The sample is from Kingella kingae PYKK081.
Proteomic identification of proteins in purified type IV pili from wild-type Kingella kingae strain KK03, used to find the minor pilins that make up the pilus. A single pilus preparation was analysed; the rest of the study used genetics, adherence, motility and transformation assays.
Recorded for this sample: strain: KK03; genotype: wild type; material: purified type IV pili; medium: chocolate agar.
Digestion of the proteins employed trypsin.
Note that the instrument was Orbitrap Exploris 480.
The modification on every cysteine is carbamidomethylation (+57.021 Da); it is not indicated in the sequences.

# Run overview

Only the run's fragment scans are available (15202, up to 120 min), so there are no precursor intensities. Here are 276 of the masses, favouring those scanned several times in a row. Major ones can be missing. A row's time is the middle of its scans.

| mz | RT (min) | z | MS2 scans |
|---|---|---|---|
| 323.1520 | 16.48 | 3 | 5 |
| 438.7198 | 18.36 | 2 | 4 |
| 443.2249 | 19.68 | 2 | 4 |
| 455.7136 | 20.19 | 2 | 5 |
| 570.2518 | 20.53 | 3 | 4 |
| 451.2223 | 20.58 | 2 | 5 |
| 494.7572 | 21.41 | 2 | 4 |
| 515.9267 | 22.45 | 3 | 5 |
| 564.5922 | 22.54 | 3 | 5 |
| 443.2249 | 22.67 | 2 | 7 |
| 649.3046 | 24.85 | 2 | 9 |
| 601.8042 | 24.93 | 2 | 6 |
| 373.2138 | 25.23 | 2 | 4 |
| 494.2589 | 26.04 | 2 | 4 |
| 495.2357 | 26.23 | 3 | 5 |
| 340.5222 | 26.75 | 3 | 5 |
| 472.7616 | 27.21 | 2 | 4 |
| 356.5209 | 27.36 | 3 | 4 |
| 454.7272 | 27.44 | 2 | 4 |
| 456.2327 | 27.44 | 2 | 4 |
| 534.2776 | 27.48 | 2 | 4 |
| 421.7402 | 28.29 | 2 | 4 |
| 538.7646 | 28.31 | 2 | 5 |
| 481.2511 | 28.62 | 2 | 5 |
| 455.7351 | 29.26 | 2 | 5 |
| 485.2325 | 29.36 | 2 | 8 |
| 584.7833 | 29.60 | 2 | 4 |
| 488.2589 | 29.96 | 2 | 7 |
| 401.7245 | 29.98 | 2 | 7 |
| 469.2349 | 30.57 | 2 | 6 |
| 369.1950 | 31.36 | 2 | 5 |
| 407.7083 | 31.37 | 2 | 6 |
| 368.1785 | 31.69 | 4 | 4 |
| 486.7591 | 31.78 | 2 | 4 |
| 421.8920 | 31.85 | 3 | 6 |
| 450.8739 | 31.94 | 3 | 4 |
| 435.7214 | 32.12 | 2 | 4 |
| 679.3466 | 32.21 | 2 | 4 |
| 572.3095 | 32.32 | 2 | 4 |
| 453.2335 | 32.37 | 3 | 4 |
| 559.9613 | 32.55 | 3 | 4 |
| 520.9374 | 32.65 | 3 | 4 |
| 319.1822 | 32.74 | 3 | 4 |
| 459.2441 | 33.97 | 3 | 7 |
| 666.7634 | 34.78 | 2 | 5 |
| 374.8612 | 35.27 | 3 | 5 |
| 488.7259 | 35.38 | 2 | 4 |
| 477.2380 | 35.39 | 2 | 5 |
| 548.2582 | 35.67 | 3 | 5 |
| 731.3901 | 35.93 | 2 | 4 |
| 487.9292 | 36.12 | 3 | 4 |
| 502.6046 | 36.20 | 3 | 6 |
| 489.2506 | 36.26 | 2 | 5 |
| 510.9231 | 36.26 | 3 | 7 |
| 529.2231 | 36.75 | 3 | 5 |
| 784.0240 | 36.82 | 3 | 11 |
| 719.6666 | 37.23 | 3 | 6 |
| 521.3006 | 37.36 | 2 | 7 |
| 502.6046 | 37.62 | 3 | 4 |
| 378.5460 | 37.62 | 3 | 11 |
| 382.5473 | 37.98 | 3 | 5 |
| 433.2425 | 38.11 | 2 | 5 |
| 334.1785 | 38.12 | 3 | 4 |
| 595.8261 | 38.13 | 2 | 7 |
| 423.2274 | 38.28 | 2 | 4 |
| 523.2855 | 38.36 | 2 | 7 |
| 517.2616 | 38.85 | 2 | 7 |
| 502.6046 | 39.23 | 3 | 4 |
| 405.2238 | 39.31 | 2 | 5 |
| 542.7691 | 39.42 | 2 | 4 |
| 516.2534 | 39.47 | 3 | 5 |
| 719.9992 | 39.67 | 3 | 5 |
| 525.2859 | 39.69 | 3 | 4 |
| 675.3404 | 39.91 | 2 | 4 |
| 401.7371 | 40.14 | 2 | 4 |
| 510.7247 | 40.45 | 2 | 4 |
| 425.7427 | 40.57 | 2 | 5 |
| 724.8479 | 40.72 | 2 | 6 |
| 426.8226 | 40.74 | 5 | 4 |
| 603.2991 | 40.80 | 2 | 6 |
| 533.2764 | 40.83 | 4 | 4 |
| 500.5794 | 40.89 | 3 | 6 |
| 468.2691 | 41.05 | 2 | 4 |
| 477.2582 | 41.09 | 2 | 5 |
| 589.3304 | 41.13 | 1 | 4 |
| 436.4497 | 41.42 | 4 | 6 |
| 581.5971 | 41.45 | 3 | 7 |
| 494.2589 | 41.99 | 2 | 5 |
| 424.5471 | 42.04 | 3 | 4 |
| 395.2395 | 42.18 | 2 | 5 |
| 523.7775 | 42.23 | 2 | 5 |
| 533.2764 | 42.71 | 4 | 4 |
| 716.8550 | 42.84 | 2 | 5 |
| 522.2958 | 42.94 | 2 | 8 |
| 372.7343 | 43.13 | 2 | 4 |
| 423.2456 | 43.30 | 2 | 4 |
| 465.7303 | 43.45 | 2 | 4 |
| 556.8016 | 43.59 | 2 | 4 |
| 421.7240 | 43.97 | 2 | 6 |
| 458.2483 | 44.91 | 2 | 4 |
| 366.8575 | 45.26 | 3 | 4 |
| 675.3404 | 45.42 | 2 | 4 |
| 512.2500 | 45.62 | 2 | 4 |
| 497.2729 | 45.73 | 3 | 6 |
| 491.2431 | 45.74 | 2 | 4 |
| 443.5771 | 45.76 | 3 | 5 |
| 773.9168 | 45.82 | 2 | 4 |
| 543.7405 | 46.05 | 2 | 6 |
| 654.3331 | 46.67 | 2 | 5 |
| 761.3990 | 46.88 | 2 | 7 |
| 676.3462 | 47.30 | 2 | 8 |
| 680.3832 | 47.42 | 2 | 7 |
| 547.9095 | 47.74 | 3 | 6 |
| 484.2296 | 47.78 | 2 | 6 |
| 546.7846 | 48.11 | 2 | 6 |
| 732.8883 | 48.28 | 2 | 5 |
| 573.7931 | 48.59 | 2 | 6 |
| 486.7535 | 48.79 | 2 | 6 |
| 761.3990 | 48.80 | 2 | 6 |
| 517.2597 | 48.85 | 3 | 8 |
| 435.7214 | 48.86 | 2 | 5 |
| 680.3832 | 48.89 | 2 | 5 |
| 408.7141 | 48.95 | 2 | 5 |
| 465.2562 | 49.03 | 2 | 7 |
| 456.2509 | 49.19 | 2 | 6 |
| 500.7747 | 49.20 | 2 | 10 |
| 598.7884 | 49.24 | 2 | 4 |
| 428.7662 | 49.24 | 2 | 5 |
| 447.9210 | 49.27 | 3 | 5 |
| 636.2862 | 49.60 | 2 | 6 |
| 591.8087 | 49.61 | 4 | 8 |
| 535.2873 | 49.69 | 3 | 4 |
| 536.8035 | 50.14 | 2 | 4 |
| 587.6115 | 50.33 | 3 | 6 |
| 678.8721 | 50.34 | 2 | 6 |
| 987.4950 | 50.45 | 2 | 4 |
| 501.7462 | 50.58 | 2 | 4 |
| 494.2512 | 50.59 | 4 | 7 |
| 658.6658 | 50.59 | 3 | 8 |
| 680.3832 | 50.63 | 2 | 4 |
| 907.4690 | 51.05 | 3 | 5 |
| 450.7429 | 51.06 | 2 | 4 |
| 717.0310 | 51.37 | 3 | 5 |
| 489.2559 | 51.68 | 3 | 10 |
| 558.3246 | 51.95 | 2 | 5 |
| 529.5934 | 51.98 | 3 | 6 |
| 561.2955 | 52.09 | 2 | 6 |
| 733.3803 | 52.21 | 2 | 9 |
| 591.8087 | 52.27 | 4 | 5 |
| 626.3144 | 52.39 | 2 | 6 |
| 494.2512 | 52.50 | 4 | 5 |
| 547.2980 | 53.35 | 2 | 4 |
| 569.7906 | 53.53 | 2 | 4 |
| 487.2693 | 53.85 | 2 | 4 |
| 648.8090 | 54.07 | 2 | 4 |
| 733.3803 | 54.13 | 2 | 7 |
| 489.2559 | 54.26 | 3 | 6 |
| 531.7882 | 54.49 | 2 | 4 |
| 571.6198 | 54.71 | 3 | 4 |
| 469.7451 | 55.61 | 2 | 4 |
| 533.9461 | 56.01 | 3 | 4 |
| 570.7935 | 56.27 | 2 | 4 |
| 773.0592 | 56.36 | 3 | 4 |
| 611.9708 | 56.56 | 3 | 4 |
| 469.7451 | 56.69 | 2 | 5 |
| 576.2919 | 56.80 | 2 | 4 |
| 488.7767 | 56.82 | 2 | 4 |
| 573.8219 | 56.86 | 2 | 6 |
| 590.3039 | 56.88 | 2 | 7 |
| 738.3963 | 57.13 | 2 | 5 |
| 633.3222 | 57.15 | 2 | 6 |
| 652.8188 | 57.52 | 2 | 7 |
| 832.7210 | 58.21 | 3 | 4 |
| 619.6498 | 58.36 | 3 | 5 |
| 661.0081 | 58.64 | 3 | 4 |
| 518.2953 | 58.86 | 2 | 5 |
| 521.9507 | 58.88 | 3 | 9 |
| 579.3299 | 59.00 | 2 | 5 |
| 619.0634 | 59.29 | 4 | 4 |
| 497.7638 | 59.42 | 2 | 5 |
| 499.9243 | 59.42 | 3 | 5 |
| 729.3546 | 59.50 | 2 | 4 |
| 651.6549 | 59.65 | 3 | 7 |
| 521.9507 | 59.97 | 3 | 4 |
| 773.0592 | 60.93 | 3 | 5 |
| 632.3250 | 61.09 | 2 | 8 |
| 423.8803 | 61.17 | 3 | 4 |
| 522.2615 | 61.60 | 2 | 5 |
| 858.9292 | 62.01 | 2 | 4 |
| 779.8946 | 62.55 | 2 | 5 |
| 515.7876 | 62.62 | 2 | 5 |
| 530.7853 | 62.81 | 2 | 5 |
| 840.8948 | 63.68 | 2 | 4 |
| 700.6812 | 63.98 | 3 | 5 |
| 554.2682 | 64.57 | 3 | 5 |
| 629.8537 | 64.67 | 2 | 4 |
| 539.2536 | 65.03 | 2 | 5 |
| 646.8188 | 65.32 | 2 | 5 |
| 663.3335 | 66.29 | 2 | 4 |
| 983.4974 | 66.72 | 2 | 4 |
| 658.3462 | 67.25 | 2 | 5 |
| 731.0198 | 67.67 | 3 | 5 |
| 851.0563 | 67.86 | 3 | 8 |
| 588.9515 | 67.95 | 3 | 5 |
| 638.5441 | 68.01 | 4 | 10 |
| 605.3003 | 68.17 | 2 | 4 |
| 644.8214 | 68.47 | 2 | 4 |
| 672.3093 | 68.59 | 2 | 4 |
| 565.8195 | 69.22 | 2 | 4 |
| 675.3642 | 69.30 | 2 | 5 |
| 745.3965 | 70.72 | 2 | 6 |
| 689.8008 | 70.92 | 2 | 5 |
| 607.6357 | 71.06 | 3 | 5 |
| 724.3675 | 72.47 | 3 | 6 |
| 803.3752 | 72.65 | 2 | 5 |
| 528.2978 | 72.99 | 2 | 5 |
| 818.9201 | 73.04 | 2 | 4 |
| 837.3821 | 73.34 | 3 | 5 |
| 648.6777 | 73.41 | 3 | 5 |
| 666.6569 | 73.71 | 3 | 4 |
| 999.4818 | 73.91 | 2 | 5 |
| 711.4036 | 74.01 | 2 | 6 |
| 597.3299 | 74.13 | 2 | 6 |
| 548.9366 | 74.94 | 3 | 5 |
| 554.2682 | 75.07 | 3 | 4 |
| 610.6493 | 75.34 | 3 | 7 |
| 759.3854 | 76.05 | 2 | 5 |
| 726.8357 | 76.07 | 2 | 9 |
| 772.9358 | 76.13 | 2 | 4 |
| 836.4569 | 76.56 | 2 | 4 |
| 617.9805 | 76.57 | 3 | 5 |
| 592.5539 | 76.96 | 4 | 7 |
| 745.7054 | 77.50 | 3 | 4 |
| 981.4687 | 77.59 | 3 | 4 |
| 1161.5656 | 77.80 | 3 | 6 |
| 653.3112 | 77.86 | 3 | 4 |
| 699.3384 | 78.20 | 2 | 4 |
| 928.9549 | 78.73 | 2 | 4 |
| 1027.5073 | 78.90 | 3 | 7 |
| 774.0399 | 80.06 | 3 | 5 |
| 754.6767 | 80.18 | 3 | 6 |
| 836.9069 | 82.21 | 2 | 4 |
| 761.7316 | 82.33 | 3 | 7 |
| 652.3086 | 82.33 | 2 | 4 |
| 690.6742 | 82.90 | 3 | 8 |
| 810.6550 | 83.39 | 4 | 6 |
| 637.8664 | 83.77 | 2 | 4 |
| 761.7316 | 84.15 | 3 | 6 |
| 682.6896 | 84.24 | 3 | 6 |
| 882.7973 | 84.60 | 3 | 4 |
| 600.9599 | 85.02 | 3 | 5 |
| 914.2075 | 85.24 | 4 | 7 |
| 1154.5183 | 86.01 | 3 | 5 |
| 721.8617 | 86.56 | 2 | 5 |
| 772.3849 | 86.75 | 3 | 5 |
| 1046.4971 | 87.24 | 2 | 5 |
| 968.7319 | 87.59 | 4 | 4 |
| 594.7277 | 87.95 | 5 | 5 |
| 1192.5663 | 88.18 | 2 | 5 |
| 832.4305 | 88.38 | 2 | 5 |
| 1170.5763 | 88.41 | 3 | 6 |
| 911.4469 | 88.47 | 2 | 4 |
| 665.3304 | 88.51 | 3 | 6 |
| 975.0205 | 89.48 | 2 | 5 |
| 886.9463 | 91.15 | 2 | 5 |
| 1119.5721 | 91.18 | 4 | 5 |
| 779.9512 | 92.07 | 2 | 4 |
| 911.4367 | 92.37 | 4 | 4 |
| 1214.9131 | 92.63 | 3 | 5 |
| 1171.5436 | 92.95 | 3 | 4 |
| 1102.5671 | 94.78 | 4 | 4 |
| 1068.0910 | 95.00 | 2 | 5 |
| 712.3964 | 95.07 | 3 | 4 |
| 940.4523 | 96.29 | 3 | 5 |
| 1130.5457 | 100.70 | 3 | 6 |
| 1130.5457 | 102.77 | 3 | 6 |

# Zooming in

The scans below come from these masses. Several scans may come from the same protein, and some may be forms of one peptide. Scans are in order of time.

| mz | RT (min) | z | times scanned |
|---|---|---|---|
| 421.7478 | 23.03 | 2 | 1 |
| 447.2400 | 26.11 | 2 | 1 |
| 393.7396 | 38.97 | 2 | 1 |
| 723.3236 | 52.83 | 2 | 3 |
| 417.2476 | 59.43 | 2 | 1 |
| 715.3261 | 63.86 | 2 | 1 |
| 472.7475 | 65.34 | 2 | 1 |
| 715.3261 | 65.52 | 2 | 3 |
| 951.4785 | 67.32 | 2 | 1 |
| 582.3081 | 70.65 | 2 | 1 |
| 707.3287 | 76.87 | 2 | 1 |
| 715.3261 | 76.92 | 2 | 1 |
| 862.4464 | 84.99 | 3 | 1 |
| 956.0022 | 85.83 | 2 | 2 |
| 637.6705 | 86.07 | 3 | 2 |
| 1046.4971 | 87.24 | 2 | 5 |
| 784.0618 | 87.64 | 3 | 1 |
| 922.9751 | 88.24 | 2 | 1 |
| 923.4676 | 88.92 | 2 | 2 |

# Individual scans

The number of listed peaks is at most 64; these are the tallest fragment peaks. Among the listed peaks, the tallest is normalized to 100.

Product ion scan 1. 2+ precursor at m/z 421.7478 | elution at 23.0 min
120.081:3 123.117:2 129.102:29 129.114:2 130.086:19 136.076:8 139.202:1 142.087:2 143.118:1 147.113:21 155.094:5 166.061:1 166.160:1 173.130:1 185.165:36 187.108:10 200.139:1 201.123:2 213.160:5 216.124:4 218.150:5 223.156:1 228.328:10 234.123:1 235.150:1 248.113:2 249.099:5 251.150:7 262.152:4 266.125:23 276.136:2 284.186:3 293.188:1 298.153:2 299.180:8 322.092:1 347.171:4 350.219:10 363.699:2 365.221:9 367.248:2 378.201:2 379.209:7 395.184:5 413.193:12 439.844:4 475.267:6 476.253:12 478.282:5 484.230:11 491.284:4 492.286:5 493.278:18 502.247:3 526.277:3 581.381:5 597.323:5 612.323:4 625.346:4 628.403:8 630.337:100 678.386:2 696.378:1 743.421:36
What it could be:
- VLHQFAK (almost certain)
Protein: Large ribosomal subunit protein uL10 (rplJ, A0AAX2J386)
Peaks accounted for: 147.113 = y1 | 218.150 = y2 | 365.221 = y3 | 493.278 = y4 | 630.337 = y5 | 743.421 = y6 | 213.160 = b2 | 350.219 = b3 | 478.282 = b4 | 625.346 = b5 | 696.378 = b6 | 129.102 = y1-H2O | 130.086 = y1-NH3 | 200.139 = y2-H2O | 201.123 = y2-NH3 | 475.267 = y4-H2O | 476.253 = y4-NH3 | 363.699 = y6-NH3++ | 185.165 = a2 | 223.156 = int. LH-CO | 251.150 = int. LH | 266.125 = int. HQ | 276.136 = int. QF | 347.171 = int. QFA | 379.209 = int. LHQ | 413.193 = int. HQF | 484.230 = int. HQFA | 526.277 = int. LHQF | 120.081 = F immonium

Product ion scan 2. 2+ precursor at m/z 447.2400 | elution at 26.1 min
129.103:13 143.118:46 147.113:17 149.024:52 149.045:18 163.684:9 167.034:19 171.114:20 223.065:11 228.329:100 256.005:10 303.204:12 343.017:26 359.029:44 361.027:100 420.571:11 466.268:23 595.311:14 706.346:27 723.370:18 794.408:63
What it could be:
- VAQEYGVK (almost certain)
Protein: Small ribosomal subunit protein uS11 (rpsK, A0AAX2J271)
Peaks accounted for: 147.113 = y1 | 303.204 = y3 | 466.268 = y4 | 595.311 = y5 | 723.370 = y6 | 794.408 = y7 | 171.114 = b2 | 129.103 = y1-H2O | 706.346 = y6-NH3 | 143.118 = a2

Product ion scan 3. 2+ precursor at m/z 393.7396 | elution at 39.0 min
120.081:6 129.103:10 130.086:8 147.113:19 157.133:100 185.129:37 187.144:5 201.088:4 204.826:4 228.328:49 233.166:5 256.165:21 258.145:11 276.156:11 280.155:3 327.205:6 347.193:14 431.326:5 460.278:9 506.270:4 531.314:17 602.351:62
What it could be:
- ALAALAEK (almost certain)
Protein: Large ribosomal subunit protein uL10 (rplJ, A0AAX2J386)
Peaks accounted for: 147.113 = y1 | 276.156 = y2 | 347.193 = y3 | 460.278 = y4 | 531.314 = y5 | 602.351 = y6 | 185.129 = b2 | 256.165 = b3 | 327.205 = b4 | 129.103 = y1-H2O | 130.086 = y1-NH3 | 258.145 = y2-H2O | 157.133 = a2 | 201.088 = int. AE

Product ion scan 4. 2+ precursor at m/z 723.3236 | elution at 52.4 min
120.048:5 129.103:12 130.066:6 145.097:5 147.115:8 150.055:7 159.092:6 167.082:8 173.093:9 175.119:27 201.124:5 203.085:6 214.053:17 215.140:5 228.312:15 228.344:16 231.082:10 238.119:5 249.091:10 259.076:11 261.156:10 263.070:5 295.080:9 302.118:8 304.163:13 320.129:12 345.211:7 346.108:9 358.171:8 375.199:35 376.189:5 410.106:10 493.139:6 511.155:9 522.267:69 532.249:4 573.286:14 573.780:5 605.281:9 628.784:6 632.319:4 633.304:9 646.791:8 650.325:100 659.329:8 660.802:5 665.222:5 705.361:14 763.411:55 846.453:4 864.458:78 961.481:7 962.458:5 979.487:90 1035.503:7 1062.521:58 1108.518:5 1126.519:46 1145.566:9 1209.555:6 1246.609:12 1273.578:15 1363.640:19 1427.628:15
What it could be:
- ATM(+15.99)M(+15.99)DTIQFAER (almost certain)
Protein: Pilin (pilE1_2, A0AAX2J4N2)
Peaks accounted for: 175.119 = y1 | 304.163 = y2 | 375.199 = y3 | 522.267 = y4 | 650.325 = y5 | 763.411 = y6 | 864.458 = y7 | 979.487 = y8 | 1126.519 = y9 | 173.093 = b2 | 320.129 = b3 | 358.171 = y3-NH3 | 632.319 = y5-H2O | 633.304 = y5-NH3 | 846.453 = y7-H2O | 961.481 = y8-H2O | 962.458 = y8-NH3 | 1062.521 = y9-CH4SO | 1108.518 = y9-H2O | 1209.555 = y10-CH4SO | 302.118 = b3-H2O | 665.222 = b6-H2O | 145.097 = a2 | 215.140 = int. TI | 231.082 = int. TM(+15.99)-H2O | 249.091 = int. TM(+15.99) | 263.070 = int. M(+15.99)D | 295.080 = int. M(+15.99)M(+15.99) | 410.106 = int. M(+15.99)M(+15.99)D | 511.155 = int. TM(+15.99)M(+15.99)D

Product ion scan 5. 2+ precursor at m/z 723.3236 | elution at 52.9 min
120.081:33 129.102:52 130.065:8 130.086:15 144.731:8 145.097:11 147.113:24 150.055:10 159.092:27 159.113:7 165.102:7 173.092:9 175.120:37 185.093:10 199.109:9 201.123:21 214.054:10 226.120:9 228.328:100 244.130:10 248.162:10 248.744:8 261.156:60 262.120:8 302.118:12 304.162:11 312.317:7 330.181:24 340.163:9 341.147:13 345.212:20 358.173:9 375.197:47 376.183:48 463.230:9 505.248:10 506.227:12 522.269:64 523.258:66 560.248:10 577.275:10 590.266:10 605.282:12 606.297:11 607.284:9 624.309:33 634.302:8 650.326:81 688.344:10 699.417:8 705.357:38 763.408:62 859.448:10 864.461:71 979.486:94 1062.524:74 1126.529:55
Same precursor as scan 4. The peaks in common include scan 4's y2, y3, y4, y5, y6, y7, y8 and y9.
What it could be:
- ATM(+15.99)M(+15.99)DTIQFAER (almost certain)
Protein: Pilin (pilE1_2, A0AAX2J4N2)
Peaks accounted for: 175.120 = y1 | 304.162 = y2 | 375.197 = y3 | 522.269 = y4 | 650.326 = y5 | 763.408 = y6 | 864.461 = y7 | 979.486 = y8 | 1126.529 = y9 | 173.092 = b2 | 358.173 = y3-NH3 | 505.248 = y4-NH3 | 1062.524 = y9-CH4SO | 302.118 = b3-H2O | 145.097 = a2 | 120.081 = F immonium

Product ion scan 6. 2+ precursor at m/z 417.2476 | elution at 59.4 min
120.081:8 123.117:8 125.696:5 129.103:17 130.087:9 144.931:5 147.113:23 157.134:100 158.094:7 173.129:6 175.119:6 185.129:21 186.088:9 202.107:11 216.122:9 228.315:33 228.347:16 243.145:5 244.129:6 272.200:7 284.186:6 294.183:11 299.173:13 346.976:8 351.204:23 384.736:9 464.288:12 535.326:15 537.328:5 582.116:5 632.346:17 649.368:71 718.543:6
What it could be:
- ALNALGFK (almost certain)
Protein: Small ribosomal subunit protein uS11 (rpsK, A0AAX2J271)
Peaks accounted for: 147.113 = y1 | 294.183 = y2 | 351.204 = y3 | 464.288 = y4 | 535.326 = y5 | 649.368 = y6 | 185.129 = b2 | 299.173 = b3 | 129.103 = y1-H2O | 130.087 = y1-NH3 | 632.346 = y6-NH3 | 157.134 = a2 | 158.094 = int. NA-CO | 186.088 = int. NA | 120.081 = F immonium

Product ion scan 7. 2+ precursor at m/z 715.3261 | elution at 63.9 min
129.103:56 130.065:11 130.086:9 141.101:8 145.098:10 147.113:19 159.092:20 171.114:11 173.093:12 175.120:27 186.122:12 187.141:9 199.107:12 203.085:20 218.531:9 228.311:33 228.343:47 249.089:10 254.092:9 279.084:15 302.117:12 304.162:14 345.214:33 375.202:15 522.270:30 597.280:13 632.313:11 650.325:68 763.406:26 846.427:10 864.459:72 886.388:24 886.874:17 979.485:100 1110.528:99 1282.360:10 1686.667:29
Compared with scan 4, the neutral mass is about 16.00 Da lighter. Recurring here: scan 4's y1, y2, y3, y4, y5, y6, y7 and y8. Moved by the same mass: scan 4's y9 to 1110.528.
What it could be:
- ATM(+15.99)MDTIQFAER (almost certain)
Protein: Pilin (pilE1_2, A0AAX2J4N2)
Peaks accounted for: 175.120 = y1 | 304.162 = y2 | 375.202 = y3 | 522.270 = y4 | 650.325 = y5 | 763.406 = y6 | 864.459 = y7 | 979.485 = y8 | 1110.528 = y9 | 173.093 = b2 | 632.313 = y5-H2O | 302.117 = b3-H2O | 145.098 = a2 | 249.089 = int. TM(+15.99) | 279.084 = int. M(+15.99)M

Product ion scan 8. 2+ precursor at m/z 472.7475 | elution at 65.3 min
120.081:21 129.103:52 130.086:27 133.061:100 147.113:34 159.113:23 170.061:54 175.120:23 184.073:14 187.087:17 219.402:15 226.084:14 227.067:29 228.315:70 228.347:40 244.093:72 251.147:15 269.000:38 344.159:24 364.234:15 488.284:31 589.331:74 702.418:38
What it could be: no reliable match

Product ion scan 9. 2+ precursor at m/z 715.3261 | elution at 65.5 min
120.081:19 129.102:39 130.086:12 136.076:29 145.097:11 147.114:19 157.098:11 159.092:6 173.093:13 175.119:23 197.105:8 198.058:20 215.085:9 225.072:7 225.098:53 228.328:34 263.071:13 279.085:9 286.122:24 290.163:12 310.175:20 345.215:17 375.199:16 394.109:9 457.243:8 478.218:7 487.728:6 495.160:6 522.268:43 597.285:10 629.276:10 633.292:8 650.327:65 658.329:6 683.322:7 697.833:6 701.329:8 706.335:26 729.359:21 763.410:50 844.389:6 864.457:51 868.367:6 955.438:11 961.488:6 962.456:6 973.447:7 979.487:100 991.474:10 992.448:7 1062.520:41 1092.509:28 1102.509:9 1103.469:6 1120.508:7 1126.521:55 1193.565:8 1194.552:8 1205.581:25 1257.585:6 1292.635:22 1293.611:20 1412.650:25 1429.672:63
Same precursor as scan 7, but 2 min later. A modification may sit on another residue here, which would move the fragments between the two sites. Recurring here: scan 7's b2, y1, y3, y4, y5, y6, y7 and y8.
What it could be:
- ATMM(+15.99)DTIQFAER (almost certain)
Protein: Pilin (pilE1_2, A0AAX2J4N2)
Peaks accounted for: 175.119 = y1 | 375.199 = y3 | 522.268 = y4 | 650.327 = y5 | 763.410 = y6 | 864.457 = y7 | 979.487 = y8 | 1126.521 = y9 | 173.093 = b2 | 962.456 = y8-NH3 | 1062.520 = y9-CH4SO | 1193.565 = y10-CH4SO | 286.122 = b3-H2O | 145.097 = a2 | 263.071 = int. M(+15.99)D | 279.085 = int. MM(+15.99) | 394.109 = int. MM(+15.99)D | 495.160 = int. TMM(+15.99)D | 120.081 = F immonium
Apparently also in the isolation window: HSLTFDANSFYK, charge 2, m/z 715.34; its peaks: 147.114 = y1 | 225.098 = b2 | 310.175 = y2 | 457.243 = y3 | 701.329 = b6 | 729.359 = y6 | 844.389 = y7 | 1120.508 = b10 | 1205.581 = y10

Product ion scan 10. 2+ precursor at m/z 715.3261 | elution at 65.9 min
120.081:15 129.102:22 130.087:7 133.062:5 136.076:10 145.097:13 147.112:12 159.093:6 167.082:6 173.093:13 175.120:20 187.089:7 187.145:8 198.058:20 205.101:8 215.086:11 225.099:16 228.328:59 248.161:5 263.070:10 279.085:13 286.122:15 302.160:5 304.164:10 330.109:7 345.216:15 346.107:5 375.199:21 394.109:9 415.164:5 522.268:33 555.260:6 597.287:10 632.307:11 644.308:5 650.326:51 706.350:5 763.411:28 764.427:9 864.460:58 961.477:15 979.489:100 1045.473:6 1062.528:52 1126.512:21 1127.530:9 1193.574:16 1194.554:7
The same precursor as scan 7, but 2 min later. A modification may sit on another residue here, which would move the fragments between the two sites. The peaks in common include scan 7's y1, y2, y3, y4, y5, y6, y7 and y8.
What it could be:
- ATMM(+15.99)DTIQFAER (almost certain)
Protein: Pilin (pilE1_2, A0AAX2J4N2)
Peaks accounted for: 175.120 = y1 | 304.164 = y2 | 375.199 = y3 | 522.268 = y4 | 650.326 = y5 | 763.411 = y6 | 864.460 = y7 | 979.489 = y8 | 173.093 = b2 | 961.477 = y8-H2O | 1062.528 = y9-CH4SO | 286.122 = b3-H2O | 145.097 = a2 | 263.070 = int. M(+15.99)D | 279.085 = int. MM(+15.99) | 394.109 = int. MM(+15.99)D | 120.081 = F immonium

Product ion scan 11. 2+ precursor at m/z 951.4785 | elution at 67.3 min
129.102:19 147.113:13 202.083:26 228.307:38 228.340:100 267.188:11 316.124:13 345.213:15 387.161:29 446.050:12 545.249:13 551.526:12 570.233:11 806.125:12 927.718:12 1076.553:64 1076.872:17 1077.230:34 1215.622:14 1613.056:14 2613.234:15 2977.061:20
What it could be: no peptide assigned

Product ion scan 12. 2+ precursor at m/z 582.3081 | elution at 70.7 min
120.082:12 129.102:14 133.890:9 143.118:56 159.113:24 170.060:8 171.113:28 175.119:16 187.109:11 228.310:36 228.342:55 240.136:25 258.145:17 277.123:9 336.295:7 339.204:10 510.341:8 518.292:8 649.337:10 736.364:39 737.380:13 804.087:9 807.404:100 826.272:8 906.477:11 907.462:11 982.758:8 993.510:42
What it could be:
- GISVASMTELR (almost certain)
Protein: Large ribosomal subunit protein uL10 (rplJ, A0AAX2J386)
Peaks accounted for: 175.119 = y1 | 518.292 = y4 | 649.337 = y5 | 736.364 = y6 | 807.404 = y7 | 906.477 = y8 | 993.510 = y9 | 171.113 = b2 | 258.145 = b3 | 240.136 = b3-H2O | 339.204 = b4-H2O | 143.118 = a2 | 159.113 = int. SV-CO | 187.109 = int. SV

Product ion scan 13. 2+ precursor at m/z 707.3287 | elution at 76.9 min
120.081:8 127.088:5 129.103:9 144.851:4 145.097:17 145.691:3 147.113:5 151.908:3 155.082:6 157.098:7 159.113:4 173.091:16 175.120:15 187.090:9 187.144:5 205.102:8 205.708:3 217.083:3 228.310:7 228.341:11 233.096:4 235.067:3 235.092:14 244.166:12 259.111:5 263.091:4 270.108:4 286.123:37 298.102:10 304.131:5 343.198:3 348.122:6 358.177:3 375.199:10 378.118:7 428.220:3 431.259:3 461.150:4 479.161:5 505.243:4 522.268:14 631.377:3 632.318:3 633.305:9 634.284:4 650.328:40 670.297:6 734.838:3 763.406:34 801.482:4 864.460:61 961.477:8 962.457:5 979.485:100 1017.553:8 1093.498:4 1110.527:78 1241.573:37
Relative to scan 7, this peptide measures about 15.99 Da lighter. Recurring here: scan 7's y1, y3, y4, y5, y6, y7, y8 and y9.
What it could be:
- ATMMDTIQFAER (almost certain)
Protein: Pilin (pilE1_2, A0AAX2J4N2)
Peaks accounted for: 175.120 = y1 | 375.199 = y3 | 522.268 = y4 | 650.328 = y5 | 763.406 = y6 | 864.460 = y7 | 979.485 = y8 | 1110.527 = y9 | 1241.573 = y10 | 173.091 = b2 | 304.131 = b3 | 358.177 = y3-NH3 | 505.243 = y4-NH3 | 632.318 = y5-H2O | 633.305 = y5-NH3 | 961.477 = y8-H2O | 962.457 = y8-NH3 | 1093.498 = y9-NH3 | 155.082 = b2-H2O | 286.123 = b3-H2O | 145.097 = a2 | 205.102 = int. TM-CO | 217.083 = int. DT | 233.096 = int. TM | 235.092 = int. MM-CO | 263.091 = int. MM | 343.198 = int. TIQ | 348.122 = int. MDT | 378.118 = int. MMD | 479.161 = int. TMMD | 120.081 = F immonium

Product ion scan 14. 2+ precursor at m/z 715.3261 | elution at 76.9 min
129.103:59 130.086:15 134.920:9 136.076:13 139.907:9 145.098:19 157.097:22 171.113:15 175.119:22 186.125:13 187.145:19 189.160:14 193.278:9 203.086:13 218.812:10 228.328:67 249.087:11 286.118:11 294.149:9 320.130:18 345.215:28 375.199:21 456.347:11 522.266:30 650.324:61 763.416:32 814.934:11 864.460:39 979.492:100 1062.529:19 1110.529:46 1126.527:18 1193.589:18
The same precursor as scan 7, but 13 min later. Recurring here: scan 7's y1, y3, y4, y5, y6, y7, y8 and y9.
What it could be:
- ATM(+15.99)MDTIQFAER (highly likely)
- ATMM(+15.99)DTIQFAER (less likely)
Protein: Pilin (pilE1_2, A0AAX2J4N2)
Fragments explained for the leading candidate: 175.119 = y1 | 375.199 = y3 | 522.266 = y4 | 650.324 = y5 | 763.416 = y6 | 864.460 = y7 | 979.492 = y8 | 1110.529 = y9 | 320.130 = b3 | 145.098 = a2

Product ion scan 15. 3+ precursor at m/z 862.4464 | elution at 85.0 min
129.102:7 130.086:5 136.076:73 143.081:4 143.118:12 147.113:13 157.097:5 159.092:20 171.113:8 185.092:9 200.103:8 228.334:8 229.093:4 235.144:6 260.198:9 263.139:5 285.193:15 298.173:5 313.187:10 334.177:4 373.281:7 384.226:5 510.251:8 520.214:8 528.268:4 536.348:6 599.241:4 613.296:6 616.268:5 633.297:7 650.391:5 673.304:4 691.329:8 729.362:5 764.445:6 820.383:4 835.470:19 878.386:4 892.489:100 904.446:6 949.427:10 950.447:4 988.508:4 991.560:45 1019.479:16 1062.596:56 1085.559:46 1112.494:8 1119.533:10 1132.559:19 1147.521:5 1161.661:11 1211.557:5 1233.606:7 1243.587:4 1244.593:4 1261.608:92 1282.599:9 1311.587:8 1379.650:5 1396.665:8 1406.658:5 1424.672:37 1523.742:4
What it could be:
- AAGIANDKYDLEYVAVGANNYLLK (almost certain)
Protein: Pilin (pilE1_2, A0AAX2J4N2)
Peaks accounted for: 147.113 = y1 | 260.198 = y2 | 373.281 = y3 | 536.348 = y4 | 650.391 = y5 | 835.470 = y7 | 892.489 = y8 | 991.560 = y9 | 1062.596 = y10 | 1161.661 = y11 | 143.081 = b2 | 200.103 = b3 | 313.187 = b4 | 384.226 = b5 | 613.296 = b7 | 904.446 = b9 | 1019.479 = b10 | 1132.559 = b11 | 1261.608 = b12 | 1424.672 = b13 | 1523.742 = b14 | 129.102 = y1-H2O | 130.086 = y1-NH3 | 1243.587 = b12-H2O | 1244.593 = b12-NH3 | 1406.658 = b13-H2O | 285.193 = a4 | 1233.606 = a12 | 143.118 = int. GI-CO | 157.097 = int. VG | 171.113 = int. GI | 229.093 = int. NN | 235.144 = int. YV-CO | 263.139 = int. YV | 334.177 = int. YVA | 136.076 = Y immonium

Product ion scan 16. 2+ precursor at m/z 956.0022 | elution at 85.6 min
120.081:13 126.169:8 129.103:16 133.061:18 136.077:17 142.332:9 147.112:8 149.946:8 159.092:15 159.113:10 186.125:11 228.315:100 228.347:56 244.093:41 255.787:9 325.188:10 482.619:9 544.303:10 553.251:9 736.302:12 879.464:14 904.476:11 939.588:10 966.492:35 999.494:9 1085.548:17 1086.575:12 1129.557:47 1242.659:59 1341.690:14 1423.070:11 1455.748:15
What it could be:
- ASSPLNVLYSSQSGVFVR (highly likely)
Protein: Pilin (pilE1_2, A0AAX2J4N2)
Peaks accounted for: 879.464 = y8 | 966.492 = y9 | 1129.557 = y10 | 1455.748 = y13 | 553.251 = b6-NH3 | 120.081 = F immonium | 136.077 = Y immonium

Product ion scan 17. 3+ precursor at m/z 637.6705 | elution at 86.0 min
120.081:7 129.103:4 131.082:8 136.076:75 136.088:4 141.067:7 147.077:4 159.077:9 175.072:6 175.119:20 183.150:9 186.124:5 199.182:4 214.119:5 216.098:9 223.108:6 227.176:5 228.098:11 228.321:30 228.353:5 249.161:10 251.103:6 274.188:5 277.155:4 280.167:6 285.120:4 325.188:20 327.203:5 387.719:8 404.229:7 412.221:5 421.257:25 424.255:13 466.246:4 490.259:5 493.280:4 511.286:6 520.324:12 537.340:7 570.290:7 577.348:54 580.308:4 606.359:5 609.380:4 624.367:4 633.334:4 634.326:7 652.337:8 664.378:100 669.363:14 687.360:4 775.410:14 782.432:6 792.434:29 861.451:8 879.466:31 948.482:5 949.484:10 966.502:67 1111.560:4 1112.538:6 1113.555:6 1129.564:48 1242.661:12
The same neutral mass as scan 16, at another charge and at about the same time. The peaks in common include scan 16's y8, y9 and y10.
What it could be:
- ASSPLNVLYSSQSGVFVR (almost certain)
Protein: Pilin (pilE1_2, A0AAX2J4N2)
Peaks accounted for: 175.119 = y1 | 274.188 = y2 | 421.257 = y3 | 520.324 = y4 | 577.348 = y5 | 664.378 = y6 | 792.434 = y7 | 879.466 = y8 | 966.502 = y9 | 1129.564 = y10 | 1242.661 = y11 | 159.077 = b2 | 570.290 = b6 | 669.363 = b7 | 404.229 = y3-NH3 | 775.410 = y7-NH3 | 387.719 = y7-H2O++ | 861.451 = y8-H2O | 948.482 = y9-H2O | 949.484 = y9-NH3 | 1111.560 = y10-H2O | 1112.538 = y10-NH3 | 141.067 = b2-H2O | 228.098 = b3-H2O | 652.337 = b7-NH3 | 131.082 = a2 | 147.077 = int. SS-CO | 175.072 = int. SS | 186.124 = int. NV-CO | 214.119 = int. NV | 216.098 = int. SQ | 223.108 = int. YS-CO | 249.161 = int. LY-CO | 251.103 = int. YS | 277.155 = int. LY | 325.188 = int. PLN | 327.203 = int. LNV | 412.221 = int. SPLN | 424.255 = int. PLNV | 537.340 = int. PLNVL | 120.081 = F immonium | 136.076 = Y immonium

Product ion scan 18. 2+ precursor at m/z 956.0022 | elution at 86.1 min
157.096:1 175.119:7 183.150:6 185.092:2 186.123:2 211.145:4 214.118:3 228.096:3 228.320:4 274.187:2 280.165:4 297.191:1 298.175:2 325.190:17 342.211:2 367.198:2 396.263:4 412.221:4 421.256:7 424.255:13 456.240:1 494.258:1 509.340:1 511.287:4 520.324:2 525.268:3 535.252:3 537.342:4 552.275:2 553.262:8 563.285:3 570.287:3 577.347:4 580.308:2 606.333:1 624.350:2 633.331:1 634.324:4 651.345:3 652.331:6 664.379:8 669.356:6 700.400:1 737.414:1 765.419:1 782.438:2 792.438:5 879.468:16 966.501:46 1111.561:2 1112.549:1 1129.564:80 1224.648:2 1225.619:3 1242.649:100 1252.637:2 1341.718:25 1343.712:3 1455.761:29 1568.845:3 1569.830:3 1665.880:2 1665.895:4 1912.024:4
Same precursor as scan 16 and at about the same time. Recurring here: scan 16's y8, y9, y10 and y13.
What it could be:
- ASSPLNVLYSSQSGVFVR (almost certain)
Protein: Pilin (pilE1_2, A0AAX2J4N2)
Peaks accounted for: 175.119 = y1 | 274.187 = y2 | 421.256 = y3 | 520.324 = y4 | 577.347 = y5 | 664.379 = y6 | 792.438 = y7 | 879.468 = y8 | 966.501 = y9 | 1129.564 = y10 | 1242.649 = y11 | 1341.718 = y12 | 1455.761 = y13 | 1568.845 = y14 | 1665.895 = y15 | 570.287 = b6 | 669.356 = b7 | 782.438 = b8 | 1111.561 = y10-H2O | 1224.648 = y11-H2O | 1225.619 = y11-NH3 | 228.096 = b3-H2O | 552.275 = b6-H2O | 553.262 = b6-NH3 | 651.345 = b7-H2O | 652.331 = b7-NH3 | 765.419 = b8-NH3 | 157.096 = int. GV | 183.150 = int. PL-CO | 185.092 = int. SP | 186.123 = int. NV-CO | 211.145 = int. PL | 214.118 = int. NV | 280.165 = int. SPL-H2O | 298.175 = int. SPL | 325.190 = int. PLN | 412.221 = int. SPLN | 424.255 = int. PLNV | 537.342 = int. PLNVL | 700.400 = int. PLNVLY

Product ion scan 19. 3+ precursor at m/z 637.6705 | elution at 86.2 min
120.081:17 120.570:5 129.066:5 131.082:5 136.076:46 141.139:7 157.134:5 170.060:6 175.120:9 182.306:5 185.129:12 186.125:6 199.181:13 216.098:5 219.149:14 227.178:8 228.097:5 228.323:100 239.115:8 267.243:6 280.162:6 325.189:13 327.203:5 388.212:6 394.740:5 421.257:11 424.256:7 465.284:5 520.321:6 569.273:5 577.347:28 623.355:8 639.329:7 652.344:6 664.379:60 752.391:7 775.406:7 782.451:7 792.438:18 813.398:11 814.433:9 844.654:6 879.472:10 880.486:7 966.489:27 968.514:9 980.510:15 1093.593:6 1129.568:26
The same precursor as scan 17 and at about the same time. The peaks in common include that scan's y1, y3, y4, y5, y6, y7, y8 and y10.
What it could be:
- ASSPLNVLYSSQSGVFVR (almost certain)
Protein: Pilin (pilE1_2, A0AAX2J4N2)
Peaks accounted for: 175.120 = y1 | 421.257 = y3 | 520.321 = y4 | 577.347 = y5 | 664.379 = y6 | 792.438 = y7 | 879.472 = y8 | 1129.568 = y10 | 782.451 = b8 | 775.406 = y7-NH3 | 388.212 = y7-NH3++ | 228.097 = b3-H2O | 131.082 = a2 | 216.098 = int. SQ | 325.189 = int. PLN | 327.203 = int. LNV | 424.256 = int. PLNV | 120.081 = F immonium | 136.076 = Y immonium

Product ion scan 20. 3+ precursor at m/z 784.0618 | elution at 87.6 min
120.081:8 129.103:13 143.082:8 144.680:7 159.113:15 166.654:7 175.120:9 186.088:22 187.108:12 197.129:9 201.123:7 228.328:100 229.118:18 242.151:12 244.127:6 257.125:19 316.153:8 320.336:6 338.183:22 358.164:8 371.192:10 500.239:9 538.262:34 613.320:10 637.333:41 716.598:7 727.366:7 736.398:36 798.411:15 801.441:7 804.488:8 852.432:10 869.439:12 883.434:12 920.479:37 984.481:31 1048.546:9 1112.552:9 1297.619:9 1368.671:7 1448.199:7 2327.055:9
What it could be:
- AAVEEINAAIANAQTM(+15.99)VVAEYR (almost certain)
Protein: Large ribosomal subunit protein uL10 (rplJ, A0AAX2J386)
Peaks accounted for: 175.120 = y1 | 338.183 = y2 | 538.262 = y4 | 637.333 = y5 | 736.398 = y6 | 883.434 = y7 | 984.481 = y8 | 1112.552 = y9 | 1297.619 = y11 | 1368.671 = y12 | 143.082 = b2 | 242.151 = b3 | 371.192 = b4 | 500.239 = b5 | 613.320 = b6 | 727.366 = b7 | 798.411 = b8 | 869.439 = b9 | 1048.546 = y9-CH4SO | 186.088 = int. NA | 201.123 = int. VE-CO | 229.118 = int. VE | 257.125 = int. NAA | 358.164 = int. VEE

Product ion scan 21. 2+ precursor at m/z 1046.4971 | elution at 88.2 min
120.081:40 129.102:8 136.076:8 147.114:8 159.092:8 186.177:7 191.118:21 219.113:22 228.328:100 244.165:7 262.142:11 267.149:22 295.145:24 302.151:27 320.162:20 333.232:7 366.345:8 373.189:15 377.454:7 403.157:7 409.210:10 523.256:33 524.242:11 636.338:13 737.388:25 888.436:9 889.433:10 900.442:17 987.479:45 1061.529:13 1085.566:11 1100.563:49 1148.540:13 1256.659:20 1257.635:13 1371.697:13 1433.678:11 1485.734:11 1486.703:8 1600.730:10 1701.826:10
What it could be: unidentified

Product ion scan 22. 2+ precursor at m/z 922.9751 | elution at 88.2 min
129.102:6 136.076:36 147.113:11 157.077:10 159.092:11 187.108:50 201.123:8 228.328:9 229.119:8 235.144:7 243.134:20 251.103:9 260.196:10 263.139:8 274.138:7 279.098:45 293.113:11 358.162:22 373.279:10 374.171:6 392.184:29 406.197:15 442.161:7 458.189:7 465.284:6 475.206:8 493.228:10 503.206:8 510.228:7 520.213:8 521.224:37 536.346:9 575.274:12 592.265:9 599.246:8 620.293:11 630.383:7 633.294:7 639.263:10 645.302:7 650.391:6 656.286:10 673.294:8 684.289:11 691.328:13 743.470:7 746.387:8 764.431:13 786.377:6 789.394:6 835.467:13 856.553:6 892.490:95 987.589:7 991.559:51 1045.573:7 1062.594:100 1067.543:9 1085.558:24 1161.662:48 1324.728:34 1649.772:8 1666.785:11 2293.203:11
Against scan 15, this peptide measures about 740.38 Da lighter. Shared peaks include that scan's y3, y4, y5, y7, y8, y9, y10 and y11. Shifted by that mass: scan 15's b10 to 279.098 (b2 here), b11 to 392.184 (b3 here), b12 to 521.224 (b4 here), b13 to 684.289 (b5 here).
What it could be:
- YDLEYVAVGANNYLLK (almost certain)
Protein: Pilin (pilE1_2, A0AAX2J4N2)
Peaks accounted for: 147.113 = y1 | 260.196 = y2 | 373.279 = y3 | 536.346 = y4 | 650.391 = y5 | 764.431 = y6 | 835.467 = y7 | 892.490 = y8 | 991.559 = y9 | 1062.594 = y10 | 1161.662 = y11 | 1324.728 = y12 | 279.098 = b2 | 392.184 = b3 | 521.224 = b4 | 684.289 = b5 | 129.102 = y1-H2O | 1045.573 = y10-NH3 | 374.171 = b3-H2O | 251.103 = a2 | 493.228 = a4 | 201.123 = int. DL-CO | 229.119 = int. DL | 235.144 = int. YV-CO | 243.134 = int. LE | 263.139 = int. YV | 293.113 = int. EY | 358.162 = int. DLE | 406.197 = int. LEY | 136.076 = Y immonium

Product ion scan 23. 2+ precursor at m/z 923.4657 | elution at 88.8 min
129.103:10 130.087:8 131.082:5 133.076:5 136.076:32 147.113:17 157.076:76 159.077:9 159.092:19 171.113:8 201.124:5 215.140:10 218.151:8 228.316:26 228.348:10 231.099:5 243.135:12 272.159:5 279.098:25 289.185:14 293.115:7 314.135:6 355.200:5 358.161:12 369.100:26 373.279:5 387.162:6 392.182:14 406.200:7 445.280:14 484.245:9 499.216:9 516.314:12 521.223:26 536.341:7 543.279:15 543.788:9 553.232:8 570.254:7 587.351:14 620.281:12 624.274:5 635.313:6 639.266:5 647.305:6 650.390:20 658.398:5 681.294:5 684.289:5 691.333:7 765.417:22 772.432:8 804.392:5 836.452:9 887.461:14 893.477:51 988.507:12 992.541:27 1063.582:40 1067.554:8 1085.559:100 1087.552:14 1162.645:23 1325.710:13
Relative to scan 22, this peptide measures about 0.98 Da heavier. Shared peaks include scan 22's b2, b3, b4, b5, y1, y3, y4 and y5. Shifted by that mass: that scan's y6 to 765.417, y7 to 836.452, y8 to 893.477, y9 to 992.541, y10 to 1063.582.
What it could be:
- YDLEYVAVGAN(+0.98)NYLLK (highly likely)
Protein: Pilin (pilE1_2, A0AAX2J4N2)
Peaks accounted for: 147.113 = y1 | 373.279 = y3 | 536.341 = y4 | 650.390 = y5 | 765.417 = y6 | 836.452 = y7 | 893.477 = y8 | 992.541 = y9 | 1063.582 = y10 | 1162.645 = y11 | 1325.710 = y12 | 279.098 = b2 | 392.182 = b3 | 521.223 = b4 | 684.289 = b5 | 129.103 = y1-H2O | 130.087 = y1-NH3 | 358.161 = int. DLE | 406.200 = int. LEY | 136.076 = Y immonium

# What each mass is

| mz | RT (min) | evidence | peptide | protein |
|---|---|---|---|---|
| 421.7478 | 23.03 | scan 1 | VLHQFAK | rplJ |
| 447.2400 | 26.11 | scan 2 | VAQEYGVK | rpsK |
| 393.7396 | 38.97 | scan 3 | ALAALAEK | rplJ |
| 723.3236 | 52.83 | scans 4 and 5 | ATM(+15.99)M(+15.99)DTIQFAER | Pilin (A0AAX2J4N2) |
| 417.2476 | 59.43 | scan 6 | ALNALGFK | rpsK |
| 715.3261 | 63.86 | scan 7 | ATM(+15.99)MDTIQFAER | Pilin (A0AAX2J4N2) |
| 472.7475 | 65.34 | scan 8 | unknown | - |
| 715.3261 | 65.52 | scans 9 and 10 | ATMM(+15.99)DTIQFAER | Pilin (A0AAX2J4N2) |
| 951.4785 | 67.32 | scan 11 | unknown | - |
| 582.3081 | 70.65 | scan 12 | GISVASMTELR | rplJ |
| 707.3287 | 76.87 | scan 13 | ATMMDTIQFAER | Pilin (A0AAX2J4N2) |
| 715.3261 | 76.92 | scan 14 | ATM(+15.99)MDTIQFAER (site uncertain) | Pilin (A0AAX2J4N2) |
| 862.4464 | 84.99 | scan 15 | AAGIANDKYDLEYVAVGANNYLLK | Pilin (A0AAX2J4N2) |
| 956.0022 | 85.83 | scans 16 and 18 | ASSPLNVLYSSQSGVFVR | Pilin (A0AAX2J4N2) |
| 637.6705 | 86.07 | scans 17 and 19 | ASSPLNVLYSSQSGVFVR | Pilin (A0AAX2J4N2) |
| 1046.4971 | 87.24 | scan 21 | unknown | - |
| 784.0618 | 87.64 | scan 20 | AAVEEINAAIANAQTM(+15.99)VVAEYR | rplJ |
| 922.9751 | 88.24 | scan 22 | YDLEYVAVGANNYLLK | Pilin (A0AAX2J4N2) |
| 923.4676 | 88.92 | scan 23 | YDLEYVAVGAN(+0.98)NYLLK | Pilin (A0AAX2J4N2) |

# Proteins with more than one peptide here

- Scans 1, 3, 12 and 20: 4 peptides of Large ribosomal subunit protein uL10 (rplJ, A0AAX2J386). These scans cover residues 10-42, 94-100 and 152-159 of its 165 residues.
- Scans 2 and 6: 2 peptides of Small ribosomal subunit protein uS11 (rpsK, A0AAX2J271). These scans cover residues 75-82 and 101-108 of its 131 residues.
- Scans 4, 5, 7, 9, 10, 13, 14, 15, 16, 17, 18, 19, 22 and 23: 4 peptides of Pilin (pilE1_2, A0AAX2J4N2). These scans cover residues 49-60, 78-101 and 115-132 of its 156 residues.